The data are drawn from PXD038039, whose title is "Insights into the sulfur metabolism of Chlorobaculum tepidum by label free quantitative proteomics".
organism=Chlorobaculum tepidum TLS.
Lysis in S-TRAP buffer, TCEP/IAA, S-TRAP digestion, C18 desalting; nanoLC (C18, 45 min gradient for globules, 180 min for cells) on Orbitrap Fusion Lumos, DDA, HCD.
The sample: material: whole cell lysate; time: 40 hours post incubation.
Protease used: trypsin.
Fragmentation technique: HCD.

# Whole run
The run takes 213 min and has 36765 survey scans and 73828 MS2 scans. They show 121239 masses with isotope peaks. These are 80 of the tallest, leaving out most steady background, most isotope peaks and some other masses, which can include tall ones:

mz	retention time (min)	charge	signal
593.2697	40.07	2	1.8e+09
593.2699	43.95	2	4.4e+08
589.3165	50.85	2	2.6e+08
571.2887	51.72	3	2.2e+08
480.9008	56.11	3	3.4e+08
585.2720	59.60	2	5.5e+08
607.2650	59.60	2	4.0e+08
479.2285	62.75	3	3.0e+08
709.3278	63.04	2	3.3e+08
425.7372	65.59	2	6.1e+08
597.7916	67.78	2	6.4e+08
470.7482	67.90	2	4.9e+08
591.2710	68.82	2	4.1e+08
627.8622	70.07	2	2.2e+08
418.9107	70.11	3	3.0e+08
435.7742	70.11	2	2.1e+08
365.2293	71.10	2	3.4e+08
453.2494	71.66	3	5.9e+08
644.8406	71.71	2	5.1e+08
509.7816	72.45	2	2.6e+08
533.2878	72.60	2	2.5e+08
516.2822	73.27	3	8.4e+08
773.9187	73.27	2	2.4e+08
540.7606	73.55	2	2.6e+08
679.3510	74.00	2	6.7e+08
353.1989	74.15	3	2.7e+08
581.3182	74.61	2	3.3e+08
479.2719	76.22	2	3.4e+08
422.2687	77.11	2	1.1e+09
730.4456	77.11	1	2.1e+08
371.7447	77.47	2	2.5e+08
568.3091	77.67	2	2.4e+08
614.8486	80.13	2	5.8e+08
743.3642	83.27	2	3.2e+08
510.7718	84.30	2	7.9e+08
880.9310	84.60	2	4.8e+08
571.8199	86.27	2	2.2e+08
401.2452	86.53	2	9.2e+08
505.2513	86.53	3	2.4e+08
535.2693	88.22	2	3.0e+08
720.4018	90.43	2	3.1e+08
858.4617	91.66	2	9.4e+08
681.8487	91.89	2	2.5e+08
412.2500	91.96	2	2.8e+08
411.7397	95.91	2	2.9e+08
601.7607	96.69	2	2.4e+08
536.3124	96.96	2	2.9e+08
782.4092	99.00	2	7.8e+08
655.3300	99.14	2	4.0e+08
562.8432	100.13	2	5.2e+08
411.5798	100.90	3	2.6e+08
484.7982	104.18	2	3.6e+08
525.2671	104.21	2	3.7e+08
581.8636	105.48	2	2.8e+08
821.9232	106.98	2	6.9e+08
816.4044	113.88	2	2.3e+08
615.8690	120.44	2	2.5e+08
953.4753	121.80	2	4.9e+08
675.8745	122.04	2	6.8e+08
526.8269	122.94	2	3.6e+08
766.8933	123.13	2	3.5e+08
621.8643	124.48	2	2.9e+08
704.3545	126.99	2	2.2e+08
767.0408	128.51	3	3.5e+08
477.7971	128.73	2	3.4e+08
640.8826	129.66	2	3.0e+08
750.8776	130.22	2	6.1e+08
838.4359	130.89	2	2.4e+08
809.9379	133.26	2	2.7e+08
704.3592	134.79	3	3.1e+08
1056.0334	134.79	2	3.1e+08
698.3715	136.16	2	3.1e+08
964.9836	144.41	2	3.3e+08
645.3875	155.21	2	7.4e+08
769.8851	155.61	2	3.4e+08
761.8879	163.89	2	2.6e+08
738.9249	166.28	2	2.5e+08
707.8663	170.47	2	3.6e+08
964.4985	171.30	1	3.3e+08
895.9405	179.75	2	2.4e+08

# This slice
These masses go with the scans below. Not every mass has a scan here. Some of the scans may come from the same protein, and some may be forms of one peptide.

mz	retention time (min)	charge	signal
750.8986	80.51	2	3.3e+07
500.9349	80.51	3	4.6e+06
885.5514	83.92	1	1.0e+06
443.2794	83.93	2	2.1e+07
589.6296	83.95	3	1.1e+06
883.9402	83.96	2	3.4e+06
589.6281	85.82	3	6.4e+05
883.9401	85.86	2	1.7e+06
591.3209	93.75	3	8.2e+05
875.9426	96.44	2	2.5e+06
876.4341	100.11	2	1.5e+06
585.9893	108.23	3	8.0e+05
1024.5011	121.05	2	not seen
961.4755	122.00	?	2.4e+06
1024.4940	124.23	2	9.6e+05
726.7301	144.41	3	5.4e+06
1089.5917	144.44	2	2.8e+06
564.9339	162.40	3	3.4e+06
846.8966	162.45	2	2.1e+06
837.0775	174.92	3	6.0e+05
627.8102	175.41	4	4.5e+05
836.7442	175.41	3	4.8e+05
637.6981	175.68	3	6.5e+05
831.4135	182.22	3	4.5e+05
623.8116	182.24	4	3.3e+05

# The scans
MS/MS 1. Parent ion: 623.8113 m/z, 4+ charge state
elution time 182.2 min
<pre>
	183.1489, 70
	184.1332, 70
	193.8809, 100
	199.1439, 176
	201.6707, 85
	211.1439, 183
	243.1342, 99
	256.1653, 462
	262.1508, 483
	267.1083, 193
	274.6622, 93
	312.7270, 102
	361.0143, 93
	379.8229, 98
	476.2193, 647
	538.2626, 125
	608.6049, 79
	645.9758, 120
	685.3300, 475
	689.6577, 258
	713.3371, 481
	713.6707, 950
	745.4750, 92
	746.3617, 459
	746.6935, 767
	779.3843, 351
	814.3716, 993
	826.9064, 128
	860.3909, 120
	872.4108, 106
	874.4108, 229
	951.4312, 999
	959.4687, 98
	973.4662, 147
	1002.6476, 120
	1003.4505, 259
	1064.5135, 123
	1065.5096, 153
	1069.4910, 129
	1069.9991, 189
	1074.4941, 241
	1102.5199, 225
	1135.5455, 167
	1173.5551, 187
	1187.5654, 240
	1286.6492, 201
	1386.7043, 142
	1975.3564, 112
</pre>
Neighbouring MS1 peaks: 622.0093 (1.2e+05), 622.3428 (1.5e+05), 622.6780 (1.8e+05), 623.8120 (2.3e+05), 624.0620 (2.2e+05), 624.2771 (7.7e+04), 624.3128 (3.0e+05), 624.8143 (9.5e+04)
Candidate: GVVVAMSRDEALEAIHEFFESR
Assignment confidence: confident, 99%
From: Phosphoribosylamine--glycine ligase (purD, Q8KBV8)
Peak assignments: 951.4312 (y7) | 814.3716 (y6) | 713.6707 (y18+++ 13C) | 746.6935 (y19+++ 13C) | 476.2193 (y7++) | 262.1508 (y2) | 713.3371 (y18+++) | 685.3300 (y5) | 256.1653 (b3) | 746.3617 (y19+++) | 779.3843 (y20+++) | 689.6577 (y17+++) | 267.1083 (internal HE) | 199.1439 (internal VV) | 1135.5455 (y9) | 1065.5096 (y8 13C) | 538.2626 (y4) | 1064.5135 (y8) | 645.9758 (y16+++) | 243.1342 (internal LE)

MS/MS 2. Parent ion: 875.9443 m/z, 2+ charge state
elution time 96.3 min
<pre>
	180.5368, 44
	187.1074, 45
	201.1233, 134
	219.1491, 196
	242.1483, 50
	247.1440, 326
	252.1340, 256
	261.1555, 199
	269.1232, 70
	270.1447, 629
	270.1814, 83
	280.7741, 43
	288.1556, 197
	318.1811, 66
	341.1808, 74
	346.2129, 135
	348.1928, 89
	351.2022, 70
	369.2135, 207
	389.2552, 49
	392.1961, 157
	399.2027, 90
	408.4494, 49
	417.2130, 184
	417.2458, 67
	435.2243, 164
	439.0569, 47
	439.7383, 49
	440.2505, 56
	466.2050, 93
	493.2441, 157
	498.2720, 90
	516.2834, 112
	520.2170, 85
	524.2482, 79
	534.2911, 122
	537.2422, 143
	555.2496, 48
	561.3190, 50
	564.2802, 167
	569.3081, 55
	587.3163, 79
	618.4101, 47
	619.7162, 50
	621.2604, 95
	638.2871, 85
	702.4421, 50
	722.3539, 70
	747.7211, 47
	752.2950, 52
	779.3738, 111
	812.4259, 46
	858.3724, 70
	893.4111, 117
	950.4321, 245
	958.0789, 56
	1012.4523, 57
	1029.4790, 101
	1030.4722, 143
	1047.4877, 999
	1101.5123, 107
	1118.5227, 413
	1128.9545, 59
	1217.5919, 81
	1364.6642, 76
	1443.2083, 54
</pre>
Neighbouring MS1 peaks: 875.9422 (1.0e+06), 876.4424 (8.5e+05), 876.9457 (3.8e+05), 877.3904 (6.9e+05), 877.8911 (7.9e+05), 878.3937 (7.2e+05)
Candidate: VSTVFVAPGNGGTATMGGK
Assignment confidence: confident, 99%
From: Phosphoribosylamine--glycine ligase (purD, Q8KBV8)
Peak assignments: 1047.4877 (y12) | 270.1447 (b3-H2O) | 1118.5227 (y13) | 247.1440 (internal VF) | 950.4321 (y11) | 369.2135 (b4-H2O) | 261.1555 (y3) | 288.1556 (b3) | 219.1491 (internal VF-CO) | 564.2802 (y6) | 435.2243 (internal STVF) | 493.2441 (y5) | 392.1961 (y4) | 346.2129 (internal VFV) | 201.1233 (internal TV) | 534.2911 (b5) | 893.4111 (y10) | 516.2834 (b5-H2O) | 779.3738 (y9) | 1029.4790 (y12-H2O) | 348.1928 (internal TVF) | 1217.5919 (y14) | 524.2482 (y12++) | 1364.6642 (y15) | 269.1232 (internal PGN) | 722.3539 (y8) | 318.1811 (internal FVA) | 187.1074 (b2)

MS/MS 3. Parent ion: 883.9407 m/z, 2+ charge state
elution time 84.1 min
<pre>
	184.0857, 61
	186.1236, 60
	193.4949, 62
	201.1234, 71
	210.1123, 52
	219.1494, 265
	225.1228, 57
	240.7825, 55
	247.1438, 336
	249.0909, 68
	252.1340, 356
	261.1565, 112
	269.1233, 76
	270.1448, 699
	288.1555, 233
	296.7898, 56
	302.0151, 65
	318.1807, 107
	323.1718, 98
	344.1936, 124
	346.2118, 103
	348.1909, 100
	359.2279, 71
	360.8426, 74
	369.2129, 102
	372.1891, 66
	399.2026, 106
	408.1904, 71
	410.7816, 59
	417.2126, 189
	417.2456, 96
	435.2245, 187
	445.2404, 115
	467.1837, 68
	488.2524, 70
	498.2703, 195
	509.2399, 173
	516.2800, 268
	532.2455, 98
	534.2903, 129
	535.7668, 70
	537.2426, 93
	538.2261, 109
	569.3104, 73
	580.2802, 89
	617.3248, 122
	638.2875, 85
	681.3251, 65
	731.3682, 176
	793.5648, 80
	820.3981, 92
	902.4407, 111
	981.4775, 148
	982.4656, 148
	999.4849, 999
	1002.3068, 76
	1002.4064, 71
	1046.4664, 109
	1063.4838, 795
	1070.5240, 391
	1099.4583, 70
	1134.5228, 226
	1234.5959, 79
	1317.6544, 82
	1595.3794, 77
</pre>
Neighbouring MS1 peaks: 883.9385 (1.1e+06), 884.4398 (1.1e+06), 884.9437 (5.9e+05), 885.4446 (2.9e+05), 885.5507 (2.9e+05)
Against scan 2, this peptide measures about 15.99 Da heavier. Shared peaks include that scan's b3, b5 and y3. Moved by the same mass, divided by the ion's charge: that scan's y4 to 408.1904, y5 to 509.2399, y6 to 580.2802, y12 to 1063.4838, y12++ to 532.2455.
Candidate: VSTVFVAPGNGGTATM[Oxidation]GGK
Assignment confidence: confident, 98%
From: Phosphoribosylamine--glycine ligase (purD, Q8KBV8)
Peak assignments: 999.4849 (y12-CH4SO) | 1063.4838 (y12) | 270.1448 (b3-H2O) | 1070.5240 (y13-CH4SO) | 516.2800 (b5-H2O) | 288.1555 (b3) | 1134.5228 (y13) | 435.2245 (internal STVF) | 731.3682 (y16-H2O++) | 509.2399 (y5) | 534.2903 (b5) | 344.1936 (y4-CH4SO) | 617.3248 (y7-CH4SO) | 445.2404 (y5-CH4SO) | 261.1565 (y3) | 1046.4664 (y12-NH3) | 318.1807 (internal FVA) | 346.2118 (internal VFV) | 369.2129 (b4-H2O) | 348.1909 (internal TVF) | 532.2455 (y12++) | 580.2802 (y6) | 269.1233 (internal PGN) | 408.1904 (y4) | 681.3251 (y7) | 186.1236 (y2-H2O)

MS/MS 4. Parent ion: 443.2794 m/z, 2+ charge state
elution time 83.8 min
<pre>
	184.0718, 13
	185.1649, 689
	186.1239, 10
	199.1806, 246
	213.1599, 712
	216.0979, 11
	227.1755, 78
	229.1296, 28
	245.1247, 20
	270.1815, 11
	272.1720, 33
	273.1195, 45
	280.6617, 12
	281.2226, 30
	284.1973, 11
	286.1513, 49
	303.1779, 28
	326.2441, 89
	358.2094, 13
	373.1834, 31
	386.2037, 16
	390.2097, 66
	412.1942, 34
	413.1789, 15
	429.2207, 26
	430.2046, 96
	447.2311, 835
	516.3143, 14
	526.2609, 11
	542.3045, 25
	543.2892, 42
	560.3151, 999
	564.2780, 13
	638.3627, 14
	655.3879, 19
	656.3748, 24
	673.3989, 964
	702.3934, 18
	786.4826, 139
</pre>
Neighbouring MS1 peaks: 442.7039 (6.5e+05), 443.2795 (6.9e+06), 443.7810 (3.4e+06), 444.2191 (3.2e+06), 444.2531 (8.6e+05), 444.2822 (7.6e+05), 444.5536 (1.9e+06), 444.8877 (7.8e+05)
Candidate: VLIIGSGAR
Assignment confidence: confident, 99%
From: Phosphoribosylamine--glycine ligase (purD, Q8KBV8)
Peak assignments: 560.3151 (y6) | 673.3989 (y7) | 447.2311 (y5) | 213.1599 (b2) | 185.1649 (a2) | 199.1806 (internal LI-CO) | 786.4826 (y8) | 430.2046 (y5-NH3) | 326.2441 (b3) | 227.1755 (internal LI) | 390.2097 (y4) | 286.1513 (y3-NH3) | 273.1195 (internal GSGA) | 543.2892 (y6-NH3) | 373.1834 (y4-NH3) | 229.1296 (y2-NH3) | 303.1779 (y3) | 429.2207 (y5-H2O) | 542.3045 (y6-H2O) | 656.3748 (y7-NH3) | 655.3879 (y7-H2O) | 280.6617 (y6++) | 216.0979 (internal SGA) | 284.1973 (internal IIG)

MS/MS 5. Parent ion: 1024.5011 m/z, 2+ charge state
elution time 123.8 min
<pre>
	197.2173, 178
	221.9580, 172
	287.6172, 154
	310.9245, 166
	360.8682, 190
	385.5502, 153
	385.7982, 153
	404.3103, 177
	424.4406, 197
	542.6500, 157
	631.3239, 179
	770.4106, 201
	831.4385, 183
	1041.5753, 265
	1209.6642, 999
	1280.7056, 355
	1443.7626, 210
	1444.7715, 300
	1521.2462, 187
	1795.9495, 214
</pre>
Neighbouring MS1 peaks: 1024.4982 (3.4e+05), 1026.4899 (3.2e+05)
Candidate: NTGGM[Oxidation]GAYAPAPLVTPEVMR
Assignment confidence: fairly confident, 90%
From: Phosphoribosylamine--glycine ligase (purD, Q8KBV8)
Peak assignments: 1209.6642 (y11) | 1280.7056 (y12) | 1444.7715 (y13 13C) | 1041.5753 (y9) | 1443.7626 (y13) | 831.4385 (y7) | 631.3239 (y5)

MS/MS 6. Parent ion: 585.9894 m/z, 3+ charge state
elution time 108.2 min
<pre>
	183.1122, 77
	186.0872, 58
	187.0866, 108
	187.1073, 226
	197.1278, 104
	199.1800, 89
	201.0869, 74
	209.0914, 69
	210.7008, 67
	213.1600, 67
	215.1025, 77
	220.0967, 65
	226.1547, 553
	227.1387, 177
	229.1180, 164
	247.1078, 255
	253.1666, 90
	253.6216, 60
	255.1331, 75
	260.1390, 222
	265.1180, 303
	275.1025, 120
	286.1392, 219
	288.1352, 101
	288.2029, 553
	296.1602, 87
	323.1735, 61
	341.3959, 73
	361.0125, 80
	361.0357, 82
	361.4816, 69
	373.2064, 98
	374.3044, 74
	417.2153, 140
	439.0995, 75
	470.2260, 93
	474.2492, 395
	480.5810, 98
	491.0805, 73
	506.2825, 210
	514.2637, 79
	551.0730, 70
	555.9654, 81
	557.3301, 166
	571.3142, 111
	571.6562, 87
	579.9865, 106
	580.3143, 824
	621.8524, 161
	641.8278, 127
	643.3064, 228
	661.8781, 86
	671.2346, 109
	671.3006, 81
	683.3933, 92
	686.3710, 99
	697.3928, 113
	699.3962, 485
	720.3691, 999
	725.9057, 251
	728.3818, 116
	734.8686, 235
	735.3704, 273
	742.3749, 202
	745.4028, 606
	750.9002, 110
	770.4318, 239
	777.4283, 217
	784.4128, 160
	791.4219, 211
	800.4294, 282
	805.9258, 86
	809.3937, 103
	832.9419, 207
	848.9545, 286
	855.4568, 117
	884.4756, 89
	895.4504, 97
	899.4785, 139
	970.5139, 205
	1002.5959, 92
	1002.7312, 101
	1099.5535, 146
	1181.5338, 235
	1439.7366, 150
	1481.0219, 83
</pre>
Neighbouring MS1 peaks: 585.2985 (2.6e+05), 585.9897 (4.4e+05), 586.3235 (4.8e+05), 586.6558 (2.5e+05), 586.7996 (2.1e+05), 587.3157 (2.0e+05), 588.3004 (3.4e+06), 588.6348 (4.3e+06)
Candidate: RVEEEVIRPTLAGMR
Assignment confidence: confident, 99%
From: Phosphoribosylamine--glycine ligase (purD, Q8KBV8)
Peak assignments: 580.3143 (precursor-NH3+++) | 745.4028 (y7) | 800.4294 (y14++) | 725.9057 (b13++) | 643.3064 (b5) | 791.4219 (b14++) | 506.2825 (b8++) | 742.3749 (b6) | 557.3301 (y10++) | 621.8524 (y11++) | 855.4568 (b7) | 728.3818 (y7-NH3) | 697.3928 (b12++) | 750.9002 (y13++) | 579.9865 (precursor-H2O+++) | 686.3710 (y12++) | 373.2064 (y7++) | 884.4756 (y8-NH3) | 661.8781 (b11++) | 514.2637 (b4)
Looks chimeric with: EYGIDVPKPGSVEAEAPKPMAR, 4+, precursor 586.05. Ions: 474.2492 (y4) | 699.3962 (y6) | 770.4318 (y7) | 899.4785 (y8) | 970.5139 (y9) | 1099.5535 (y10) | 1439.7366 (y14)

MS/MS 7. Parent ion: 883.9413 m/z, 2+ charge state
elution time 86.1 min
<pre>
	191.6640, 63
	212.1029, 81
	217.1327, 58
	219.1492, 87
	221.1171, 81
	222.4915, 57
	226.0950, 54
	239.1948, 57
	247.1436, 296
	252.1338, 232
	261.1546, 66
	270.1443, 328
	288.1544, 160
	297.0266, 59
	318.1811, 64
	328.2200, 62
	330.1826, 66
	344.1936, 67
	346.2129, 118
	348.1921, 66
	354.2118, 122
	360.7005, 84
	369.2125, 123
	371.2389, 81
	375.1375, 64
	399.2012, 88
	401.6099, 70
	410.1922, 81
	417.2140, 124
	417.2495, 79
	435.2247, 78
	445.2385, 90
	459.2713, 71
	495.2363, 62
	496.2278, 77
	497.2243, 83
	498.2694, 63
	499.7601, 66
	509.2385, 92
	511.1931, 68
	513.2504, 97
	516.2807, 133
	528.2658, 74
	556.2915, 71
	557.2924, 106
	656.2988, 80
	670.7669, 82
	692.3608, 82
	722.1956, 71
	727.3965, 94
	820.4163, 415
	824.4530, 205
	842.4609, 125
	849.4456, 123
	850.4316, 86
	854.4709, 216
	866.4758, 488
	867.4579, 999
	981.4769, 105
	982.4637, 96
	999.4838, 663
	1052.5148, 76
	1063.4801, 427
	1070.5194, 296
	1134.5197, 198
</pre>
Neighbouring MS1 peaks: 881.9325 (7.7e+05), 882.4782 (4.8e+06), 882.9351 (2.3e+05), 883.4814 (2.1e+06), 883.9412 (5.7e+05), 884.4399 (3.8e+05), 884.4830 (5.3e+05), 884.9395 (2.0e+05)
Same precursor as scan 3, but 2 min later. Shared peaks include scan 3's b3, y3, y5, y12 and y13.
Candidate: VSTVFVAPGNGGTATM[Oxidation]GGK
Assignment confidence: fairly confident, 90%
From: Phosphoribosylamine--glycine ligase (purD, Q8KBV8)
Peak assignments: 999.4838 (y12-CH4SO) | 1063.4801 (y12) | 270.1443 (b3-H2O) | 1070.5194 (y13-CH4SO) | 1134.5197 (y13) | 288.1544 (b3) | 516.2807 (b5-H2O) | 369.2125 (b4-H2O) | 509.2385 (y5) | 445.2385 (y5-CH4SO) | 344.1936 (y4-CH4SO) | 261.1546 (y3)

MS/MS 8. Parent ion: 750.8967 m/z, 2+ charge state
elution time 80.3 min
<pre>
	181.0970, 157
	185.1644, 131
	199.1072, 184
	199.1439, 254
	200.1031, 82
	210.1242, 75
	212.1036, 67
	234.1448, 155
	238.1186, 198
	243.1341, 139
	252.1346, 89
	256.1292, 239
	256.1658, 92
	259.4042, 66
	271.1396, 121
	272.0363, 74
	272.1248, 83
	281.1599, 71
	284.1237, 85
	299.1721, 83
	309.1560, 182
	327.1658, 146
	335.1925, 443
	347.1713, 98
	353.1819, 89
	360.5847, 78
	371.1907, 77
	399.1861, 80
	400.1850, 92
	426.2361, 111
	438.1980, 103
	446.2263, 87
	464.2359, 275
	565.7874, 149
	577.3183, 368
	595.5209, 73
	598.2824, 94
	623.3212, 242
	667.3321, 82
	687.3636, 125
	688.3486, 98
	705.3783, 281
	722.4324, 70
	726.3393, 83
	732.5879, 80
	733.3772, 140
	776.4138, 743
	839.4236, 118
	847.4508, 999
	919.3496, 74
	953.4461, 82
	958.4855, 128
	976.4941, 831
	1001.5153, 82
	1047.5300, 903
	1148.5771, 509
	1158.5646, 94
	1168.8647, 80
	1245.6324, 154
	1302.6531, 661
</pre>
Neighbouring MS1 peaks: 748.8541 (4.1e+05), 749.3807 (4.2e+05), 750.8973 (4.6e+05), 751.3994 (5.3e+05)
Candidate: VVGPTAEAAQLETSK
Assignment confidence: confident, 99%
From: Phosphoribosylamine--glycine ligase (purD, Q8KBV8)
Peak assignments: 847.4508 (y8) | 1047.5300 (y10) | 976.4941 (y9) | 776.4138 (y7) | 1302.6531 (y13) | 1148.5771 (y11) | 335.1925 (y3) | 577.3183 (y5) | 705.3783 (y6) | 464.2359 (y4) | 199.1439 (b2) | 623.3212 (y12++) | 256.1292 (internal GPT) | 238.1186 (internal GPT-H2O) | 199.1072 (internal PT) | 181.0970 (internal PT-H2O) | 234.1448 (y2) | 1245.6324 (y12) | 565.7874 (y11-H2O++) | 327.1658 (internal GPTA) | 243.1341 (internal LE) | 958.4855 (y9-H2O) | 687.3636 (y6-H2O) | 271.1396 (internal AAQ) | 688.3486 (y6-NH3) | 256.1658 (b3) | 400.1850 (internal EAAQ) | 353.1819 (internal QLE-H2O) | 446.2263 (y4-H2O) | 272.1248 (internal AEA) | 200.1031 (internal AQ) | 399.1861 (internal PTAE) | 371.1907 (internal QLE)

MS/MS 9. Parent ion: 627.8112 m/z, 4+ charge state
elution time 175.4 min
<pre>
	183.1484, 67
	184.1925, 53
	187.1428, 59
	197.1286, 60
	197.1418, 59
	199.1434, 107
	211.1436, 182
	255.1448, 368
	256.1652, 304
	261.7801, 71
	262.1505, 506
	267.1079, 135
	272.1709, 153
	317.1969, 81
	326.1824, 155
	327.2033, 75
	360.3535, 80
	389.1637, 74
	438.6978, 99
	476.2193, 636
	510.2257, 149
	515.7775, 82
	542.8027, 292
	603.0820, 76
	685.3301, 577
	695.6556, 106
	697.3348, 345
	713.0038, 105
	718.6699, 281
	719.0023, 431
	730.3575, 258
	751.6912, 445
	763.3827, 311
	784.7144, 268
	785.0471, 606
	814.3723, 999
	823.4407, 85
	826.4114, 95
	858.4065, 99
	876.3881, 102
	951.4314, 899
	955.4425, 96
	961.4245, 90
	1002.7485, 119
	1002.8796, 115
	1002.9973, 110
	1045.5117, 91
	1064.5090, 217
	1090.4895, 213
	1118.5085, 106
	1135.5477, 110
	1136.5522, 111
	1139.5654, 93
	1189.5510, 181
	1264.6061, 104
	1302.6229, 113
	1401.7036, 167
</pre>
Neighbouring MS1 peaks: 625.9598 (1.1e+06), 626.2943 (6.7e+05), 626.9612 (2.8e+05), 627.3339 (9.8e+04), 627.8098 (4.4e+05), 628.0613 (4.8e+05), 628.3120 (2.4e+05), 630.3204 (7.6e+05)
Against scan 1, the neutral mass is about 16.00 Da heavier. The peaks in common include scan 1's b3, y2, y5, y6, y7, y7++, y8 and y9. Moved by the same mass, divided by the ion's charge: that scan's y18+++ to 718.6699, y19+++ to 751.6912, y20+++ to 784.7144.
Candidate: GVVVAM[Oxidation]SRDEALEAIHEFFESR
Assignment confidence: fairly confident, 90%
From: Phosphoribosylamine--glycine ligase (purD, Q8KBV8)
Peak assignments: 814.3723 (y6) | 951.4314 (y7) | 476.2193 (y7++) | 785.0471 (y20+++ 13C) | 685.3301 (y5) | 262.1505 (y2) | 751.6912 (y19+++) | 719.0023 (y18+++ 13C) | 256.1652 (b3) | 718.6699 (y18+++) | 784.7144 (y20+++) | 1064.5090 (y8) | 267.1079 (internal HE) | 1136.5522 (y9 13C) | 1135.5477 (y9) | 199.1434 (internal VV) | 1264.6061 (y10)

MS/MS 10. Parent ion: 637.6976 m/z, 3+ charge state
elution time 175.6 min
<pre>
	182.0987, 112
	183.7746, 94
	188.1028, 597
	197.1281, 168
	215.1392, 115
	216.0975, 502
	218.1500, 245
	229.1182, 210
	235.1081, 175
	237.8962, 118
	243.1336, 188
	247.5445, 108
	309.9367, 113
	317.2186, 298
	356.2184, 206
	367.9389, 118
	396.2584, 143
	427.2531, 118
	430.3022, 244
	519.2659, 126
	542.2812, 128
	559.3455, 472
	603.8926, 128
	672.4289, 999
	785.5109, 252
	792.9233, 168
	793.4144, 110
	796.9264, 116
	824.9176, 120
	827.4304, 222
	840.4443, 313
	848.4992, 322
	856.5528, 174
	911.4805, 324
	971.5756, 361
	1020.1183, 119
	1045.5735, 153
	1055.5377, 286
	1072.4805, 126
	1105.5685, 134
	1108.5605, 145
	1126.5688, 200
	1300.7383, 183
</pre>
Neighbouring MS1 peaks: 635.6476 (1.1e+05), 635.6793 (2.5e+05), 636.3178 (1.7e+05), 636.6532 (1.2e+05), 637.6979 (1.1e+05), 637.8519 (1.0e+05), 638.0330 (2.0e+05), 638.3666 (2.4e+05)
Candidate: NTPVKATDIDALLELVAK
Assignment confidence: confident, 99%
From: Phosphoribosylamine--glycine ligase (purD, Q8KBV8)
Peak assignments: 672.4289 (y6) | 188.1028 (a2) | 216.0975 (b2) | 559.3455 (y5) | 971.5756 (y9) | 848.4992 (y16++) | 317.2186 (y3) | 1055.5377 (b10) | 785.5109 (y7) | 218.1500 (y2) | 430.3022 (y4) | 827.4304 (b8) | 229.1182 (internal DI) | 356.2184 (internal LLE) | 1126.5688 (b11) | 243.1336 (internal LE) | 1300.7383 (y12) | 856.5528 (y8) | 197.1281 (internal PV) | 1108.5605 (b11-H2O) | 396.2584 (internal PVKA) | 519.2659 (b10-H2O++) | 427.2531 (internal ALLE) | 215.1392 (internal LE-CO)

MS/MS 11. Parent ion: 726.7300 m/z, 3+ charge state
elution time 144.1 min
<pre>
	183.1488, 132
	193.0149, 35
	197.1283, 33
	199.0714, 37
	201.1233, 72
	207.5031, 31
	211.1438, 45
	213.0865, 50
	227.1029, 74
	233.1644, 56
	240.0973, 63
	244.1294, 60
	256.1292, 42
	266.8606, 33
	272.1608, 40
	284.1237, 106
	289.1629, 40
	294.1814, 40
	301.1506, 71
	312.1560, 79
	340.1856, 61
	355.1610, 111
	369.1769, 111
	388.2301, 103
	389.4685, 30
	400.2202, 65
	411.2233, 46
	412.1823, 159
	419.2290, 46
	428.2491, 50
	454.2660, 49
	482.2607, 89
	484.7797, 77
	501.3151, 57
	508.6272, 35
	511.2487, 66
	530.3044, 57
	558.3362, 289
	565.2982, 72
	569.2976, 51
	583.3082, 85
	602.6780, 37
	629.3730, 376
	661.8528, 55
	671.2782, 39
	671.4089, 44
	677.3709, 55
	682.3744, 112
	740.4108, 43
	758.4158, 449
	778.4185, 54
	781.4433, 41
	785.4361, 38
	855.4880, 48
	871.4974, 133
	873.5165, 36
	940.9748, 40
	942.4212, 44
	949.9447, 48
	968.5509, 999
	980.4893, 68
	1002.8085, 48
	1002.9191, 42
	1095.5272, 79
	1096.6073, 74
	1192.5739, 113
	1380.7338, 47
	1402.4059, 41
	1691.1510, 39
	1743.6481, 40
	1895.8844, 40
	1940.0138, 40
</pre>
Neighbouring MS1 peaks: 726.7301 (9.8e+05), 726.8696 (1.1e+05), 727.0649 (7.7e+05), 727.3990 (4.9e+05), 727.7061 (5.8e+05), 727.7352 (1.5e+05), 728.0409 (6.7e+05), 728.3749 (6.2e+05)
Candidate: ESIGLTVVGPEQPLEAGIVNR
Assignment confidence: confident, 99%
From: Phosphoribosylamine--glycine ligase (purD, Q8KBV8)
Peak assignments: 968.5509 (y9) | 758.4158 (y7) | 629.3730 (y6) | 558.3362 (y5) | 412.1823 (internal GPEQ) | 871.4974 (y8) | 183.1488 (internal PL-CO) | 682.3744 (b7-H2O) | 355.1610 (internal PEQ) | 369.1769 (b4-H2O) | 284.1237 (internal GPE) | 388.2301 (y3) | 482.2607 (b5-H2O) | 583.3082 (b6-H2O) | 312.1560 (b3-H2O) | 484.7797 (y9++) | 1096.6073 (y10) | 227.1029 (internal PE) | 565.2982 (internal PEQPL) | 201.1233 (internal SI) | 340.1856 (internal PLE) | 501.3151 (y4) | 661.8528 (y12++) | 411.2233 (internal PLEA) | 211.1438 (internal PL) | 740.4108 (y7-H2O) | 781.4433 (b8-H2O) | 272.1608 (internal GLT) | 289.1629 (y2) | 199.0714 (b2-H2O)

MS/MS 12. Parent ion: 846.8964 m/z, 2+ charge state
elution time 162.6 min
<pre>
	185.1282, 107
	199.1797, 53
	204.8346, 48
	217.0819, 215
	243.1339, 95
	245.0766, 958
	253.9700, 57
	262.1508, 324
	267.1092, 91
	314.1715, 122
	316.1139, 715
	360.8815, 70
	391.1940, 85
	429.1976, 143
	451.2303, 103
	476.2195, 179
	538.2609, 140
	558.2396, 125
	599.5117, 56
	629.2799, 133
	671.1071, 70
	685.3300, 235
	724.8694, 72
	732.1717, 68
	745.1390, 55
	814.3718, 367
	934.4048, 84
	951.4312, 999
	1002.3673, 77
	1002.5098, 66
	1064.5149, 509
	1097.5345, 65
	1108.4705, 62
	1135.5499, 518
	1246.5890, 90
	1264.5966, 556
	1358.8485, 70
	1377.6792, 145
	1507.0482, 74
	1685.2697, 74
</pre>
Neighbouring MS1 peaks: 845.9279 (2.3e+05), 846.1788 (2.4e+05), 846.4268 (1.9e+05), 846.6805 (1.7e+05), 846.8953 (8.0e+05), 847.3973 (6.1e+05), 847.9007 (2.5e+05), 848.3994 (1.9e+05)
Against scan 1, the neutral mass is about 799.44 Da lighter. Shared peaks include scan 1's y2, y4, y5, y6, y7, y7++, y8 and y9.
Candidate: DEALEAIHEFFESR
Assignment confidence: confident, 99%
From: Phosphoribosylamine--glycine ligase (purD, Q8KBV8)
Peak assignments: 951.4312 (y7) | 245.0766 (b2) | 316.1139 (b3) | 1264.5966 (y10) | 1135.5499 (y9) | 1064.5149 (y8) | 814.3718 (y6) | 262.1508 (y2) | 685.3300 (y5) | 217.0819 (a2) | 476.2195 (y7++) | 1377.6792 (y11) | 429.1976 (b4) | 538.2609 (y4) | 629.2799 (b6) | 558.2396 (b5) | 314.1715 (internal EAL) | 185.1282 (internal AL) | 451.2303 (internal EAIH) | 243.1339 (internal LE) | 267.1092 (internal HE) | 1246.5890 (y10-H2O) | 391.1940 (y3) | 934.4048 (y7-NH3)

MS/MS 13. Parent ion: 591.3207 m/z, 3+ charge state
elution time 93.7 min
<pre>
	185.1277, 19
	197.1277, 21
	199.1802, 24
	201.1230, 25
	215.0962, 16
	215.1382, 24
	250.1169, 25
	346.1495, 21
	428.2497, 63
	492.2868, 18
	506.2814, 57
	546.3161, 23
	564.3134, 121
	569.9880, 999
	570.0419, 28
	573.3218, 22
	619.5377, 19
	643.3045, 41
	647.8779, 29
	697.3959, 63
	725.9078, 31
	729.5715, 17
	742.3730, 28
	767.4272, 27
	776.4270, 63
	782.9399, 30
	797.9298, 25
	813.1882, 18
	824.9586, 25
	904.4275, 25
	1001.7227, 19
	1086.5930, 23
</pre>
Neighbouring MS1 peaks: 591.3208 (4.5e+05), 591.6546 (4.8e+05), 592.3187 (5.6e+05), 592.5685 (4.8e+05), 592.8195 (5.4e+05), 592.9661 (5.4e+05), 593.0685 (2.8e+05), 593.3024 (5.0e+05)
Against scan 6, this peptide measures about 15.99 Da heavier. The peaks in common include that scan's b5, b6, b8++, b12++ and b13++.
Candidate: RVEEEVIRPTLAGM[Oxidation]R
Assignment confidence: fairly confident, 90%
From: Phosphoribosylamine--glycine ligase (purD, Q8KBV8)
Peak assignments: 569.9880 (precursor-CH4SO+++) | 697.3959 (b12++) | 506.2814 (b8++) | 643.3045 (b5) | 725.9078 (b13++) | 742.3730 (b6)

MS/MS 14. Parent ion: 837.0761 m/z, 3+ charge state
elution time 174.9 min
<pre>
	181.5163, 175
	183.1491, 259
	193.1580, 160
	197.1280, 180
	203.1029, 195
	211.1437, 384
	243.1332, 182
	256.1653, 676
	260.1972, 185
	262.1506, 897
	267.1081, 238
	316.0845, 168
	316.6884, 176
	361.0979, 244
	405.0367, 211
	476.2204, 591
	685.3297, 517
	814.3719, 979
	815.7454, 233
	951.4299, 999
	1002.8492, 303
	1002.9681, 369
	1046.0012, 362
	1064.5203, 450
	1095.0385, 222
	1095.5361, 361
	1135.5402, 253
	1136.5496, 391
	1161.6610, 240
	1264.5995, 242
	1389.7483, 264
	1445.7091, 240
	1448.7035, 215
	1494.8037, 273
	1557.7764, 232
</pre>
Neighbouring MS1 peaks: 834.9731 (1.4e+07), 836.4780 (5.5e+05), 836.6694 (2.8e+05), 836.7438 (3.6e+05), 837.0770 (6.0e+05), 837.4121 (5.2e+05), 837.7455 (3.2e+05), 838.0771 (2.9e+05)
Candidate: GVVVAM[Oxidation]SRDEALEAIHEFFESR picked at isotope +1
Assignment confidence: fairly confident, 90%
From: Phosphoribosylamine--glycine ligase (purD, Q8KBV8)
Peak assignments: 951.4299 (y7) | 814.3719 (y6) | 262.1506 (y2) | 256.1653 (b3) | 476.2204 (y7++) | 685.3297 (y5) | 1064.5203 (y8) | 1136.5496 (y9 13C) | 1135.5402 (y9) | 1264.5995 (y10) | 267.1081 (internal HE) | 1557.7764 (b15) | 1448.7035 (y12) | 243.1332 (internal LE)

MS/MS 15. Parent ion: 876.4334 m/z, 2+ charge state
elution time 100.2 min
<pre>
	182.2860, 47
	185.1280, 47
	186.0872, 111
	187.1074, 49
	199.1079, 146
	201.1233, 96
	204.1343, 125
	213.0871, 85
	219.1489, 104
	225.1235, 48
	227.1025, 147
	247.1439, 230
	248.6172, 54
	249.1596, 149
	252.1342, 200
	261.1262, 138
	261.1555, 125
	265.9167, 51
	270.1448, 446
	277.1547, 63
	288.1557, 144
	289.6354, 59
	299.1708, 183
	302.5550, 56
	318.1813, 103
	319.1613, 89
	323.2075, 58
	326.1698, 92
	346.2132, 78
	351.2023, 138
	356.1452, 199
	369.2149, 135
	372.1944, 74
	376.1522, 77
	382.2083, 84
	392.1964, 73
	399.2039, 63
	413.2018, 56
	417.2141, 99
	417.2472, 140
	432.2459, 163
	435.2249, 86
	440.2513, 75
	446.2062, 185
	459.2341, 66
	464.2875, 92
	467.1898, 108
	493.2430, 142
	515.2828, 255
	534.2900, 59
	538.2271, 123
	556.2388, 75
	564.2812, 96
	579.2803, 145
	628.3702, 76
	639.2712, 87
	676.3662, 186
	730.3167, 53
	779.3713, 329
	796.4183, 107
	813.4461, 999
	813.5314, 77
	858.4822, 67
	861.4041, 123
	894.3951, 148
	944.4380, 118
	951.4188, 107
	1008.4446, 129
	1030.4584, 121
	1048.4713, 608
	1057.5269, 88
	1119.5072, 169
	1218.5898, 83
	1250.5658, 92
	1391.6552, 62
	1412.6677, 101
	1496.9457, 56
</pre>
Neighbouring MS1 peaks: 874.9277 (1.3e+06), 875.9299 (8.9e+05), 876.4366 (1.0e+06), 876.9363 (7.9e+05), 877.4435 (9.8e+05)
Relative to scan 2, this peptide measures about 0.98 Da heavier. Shared peaks include scan 2's b2, b3, b5, y3, y4, y5, y6 and y9. Shifted by that mass: scan 2's y10 to 894.3951, y11 to 951.4188, y12 to 1048.4713, y13 to 1119.5072.
Candidate: VSTVFVAPGN[Deamidated]GGTATMGGK
Assignment confidence: confident, 98%
From: Phosphoribosylamine--glycine ligase (purD, Q8KBV8)
Peak assignments: 1048.4713 (y12) | 270.1448 (b3-H2O) | 779.3713 (y9) | 1119.5072 (y13) | 894.3951 (y10) | 288.1557 (b3) | 493.2430 (y5) | 417.2472 (internal VFVA) | 369.2149 (b4-H2O) | 261.1555 (y3) | 204.1343 (y2) | 1030.4584 (y12-H2O) | 951.4188 (y11) | 318.1813 (internal FVA) | 564.2812 (y6) | 435.2249 (internal STVF) | 346.2132 (internal VFV) | 392.1964 (y4) | 534.2900 (b5) | 187.1074 (b2)

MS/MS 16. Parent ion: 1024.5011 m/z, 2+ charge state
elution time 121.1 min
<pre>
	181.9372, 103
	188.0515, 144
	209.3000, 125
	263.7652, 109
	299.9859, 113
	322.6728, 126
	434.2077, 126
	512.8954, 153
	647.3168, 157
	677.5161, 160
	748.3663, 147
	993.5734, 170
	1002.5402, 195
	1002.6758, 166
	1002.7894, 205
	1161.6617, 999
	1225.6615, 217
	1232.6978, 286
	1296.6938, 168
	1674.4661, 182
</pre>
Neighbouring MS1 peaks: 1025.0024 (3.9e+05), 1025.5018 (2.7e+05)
Candidate: NTGGMGAYAPAPLVTPEVM[Oxidation]R
Assignment confidence: tentative, 60%
Alternative assignments: something else, tentative, 40%
From: Phosphoribosylamine--glycine ligase (purD, Q8KBV8), if the peptide is right
Peak assignments: 1161.6617 (y11-CH4SO) | 1232.6978 (y12-CH4SO) | 1225.6615 (y11) | 993.5734 (y9-CH4SO) | 1296.6938 (y12) | 647.3168 (y5) | 748.3663 (y6)

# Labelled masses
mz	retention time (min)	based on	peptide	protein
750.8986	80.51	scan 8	VVGPTAEAAQLETSK	purD
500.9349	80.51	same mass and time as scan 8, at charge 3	VVGPTAEAAQLETSK	purD
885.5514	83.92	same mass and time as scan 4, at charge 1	VLIIGSGAR	purD
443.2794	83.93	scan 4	VLIIGSGAR	purD
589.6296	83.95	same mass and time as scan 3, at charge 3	VSTVFVAPGNGGTATM[Oxidation]GGK	purD
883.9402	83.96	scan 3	VSTVFVAPGNGGTATM[Oxidation]GGK	purD
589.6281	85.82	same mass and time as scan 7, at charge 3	VSTVFVAPGNGGTATM[Oxidation]GGK	purD
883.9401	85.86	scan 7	VSTVFVAPGNGGTATM[Oxidation]GGK	purD
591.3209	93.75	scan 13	RVEEEVIRPTLAGM[Oxidation]R	purD
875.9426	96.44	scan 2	VSTVFVAPGNGGTATMGGK	purD
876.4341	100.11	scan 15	VSTVFVAPGN[Deamidated]GGTATMGGK	purD
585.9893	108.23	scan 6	RVEEEVIRPTLAGMR	purD
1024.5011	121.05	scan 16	NTGGMGAYAPAPLVTPEVM[Oxidation]R (uncertain)	purD, if the peptide is right
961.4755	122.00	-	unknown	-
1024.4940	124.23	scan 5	NTGGM[Oxidation]GAYAPAPLVTPEVMR	purD
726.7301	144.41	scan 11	ESIGLTVVGPEQPLEAGIVNR	purD
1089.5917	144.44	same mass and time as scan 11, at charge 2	ESIGLTVVGPEQPLEAGIVNR	purD
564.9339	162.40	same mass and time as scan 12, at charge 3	DEALEAIHEFFESR	purD
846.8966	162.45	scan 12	DEALEAIHEFFESR	purD
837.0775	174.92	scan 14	GVVVAM[Oxidation]SRDEALEAIHEFFESR picked at isotope +1	purD
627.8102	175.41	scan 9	GVVVAM[Oxidation]SRDEALEAIHEFFESR	purD
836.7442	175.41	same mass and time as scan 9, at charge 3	GVVVAM[Oxidation]SRDEALEAIHEFFESR	purD
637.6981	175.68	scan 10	NTPVKATDIDALLELVAK	purD
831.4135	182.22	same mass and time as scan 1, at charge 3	GVVVAMSRDEALEAIHEFFESR	purD
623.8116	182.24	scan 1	GVVVAMSRDEALEAIHEFFESR	purD

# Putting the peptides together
- Scans 1, 2, 3, 4, 5, 6, 7, 8, 9, 10, 11, 12, 13, 14 and 15: 9 peptides of Phosphoribosylamine--glycine ligase (purD, Q8KBV8). These scans cover residues 3-11, 25-43, 46-84, 92-106, 156-177 and 228-262 of its 425 residues. Scan 16 may belong here too.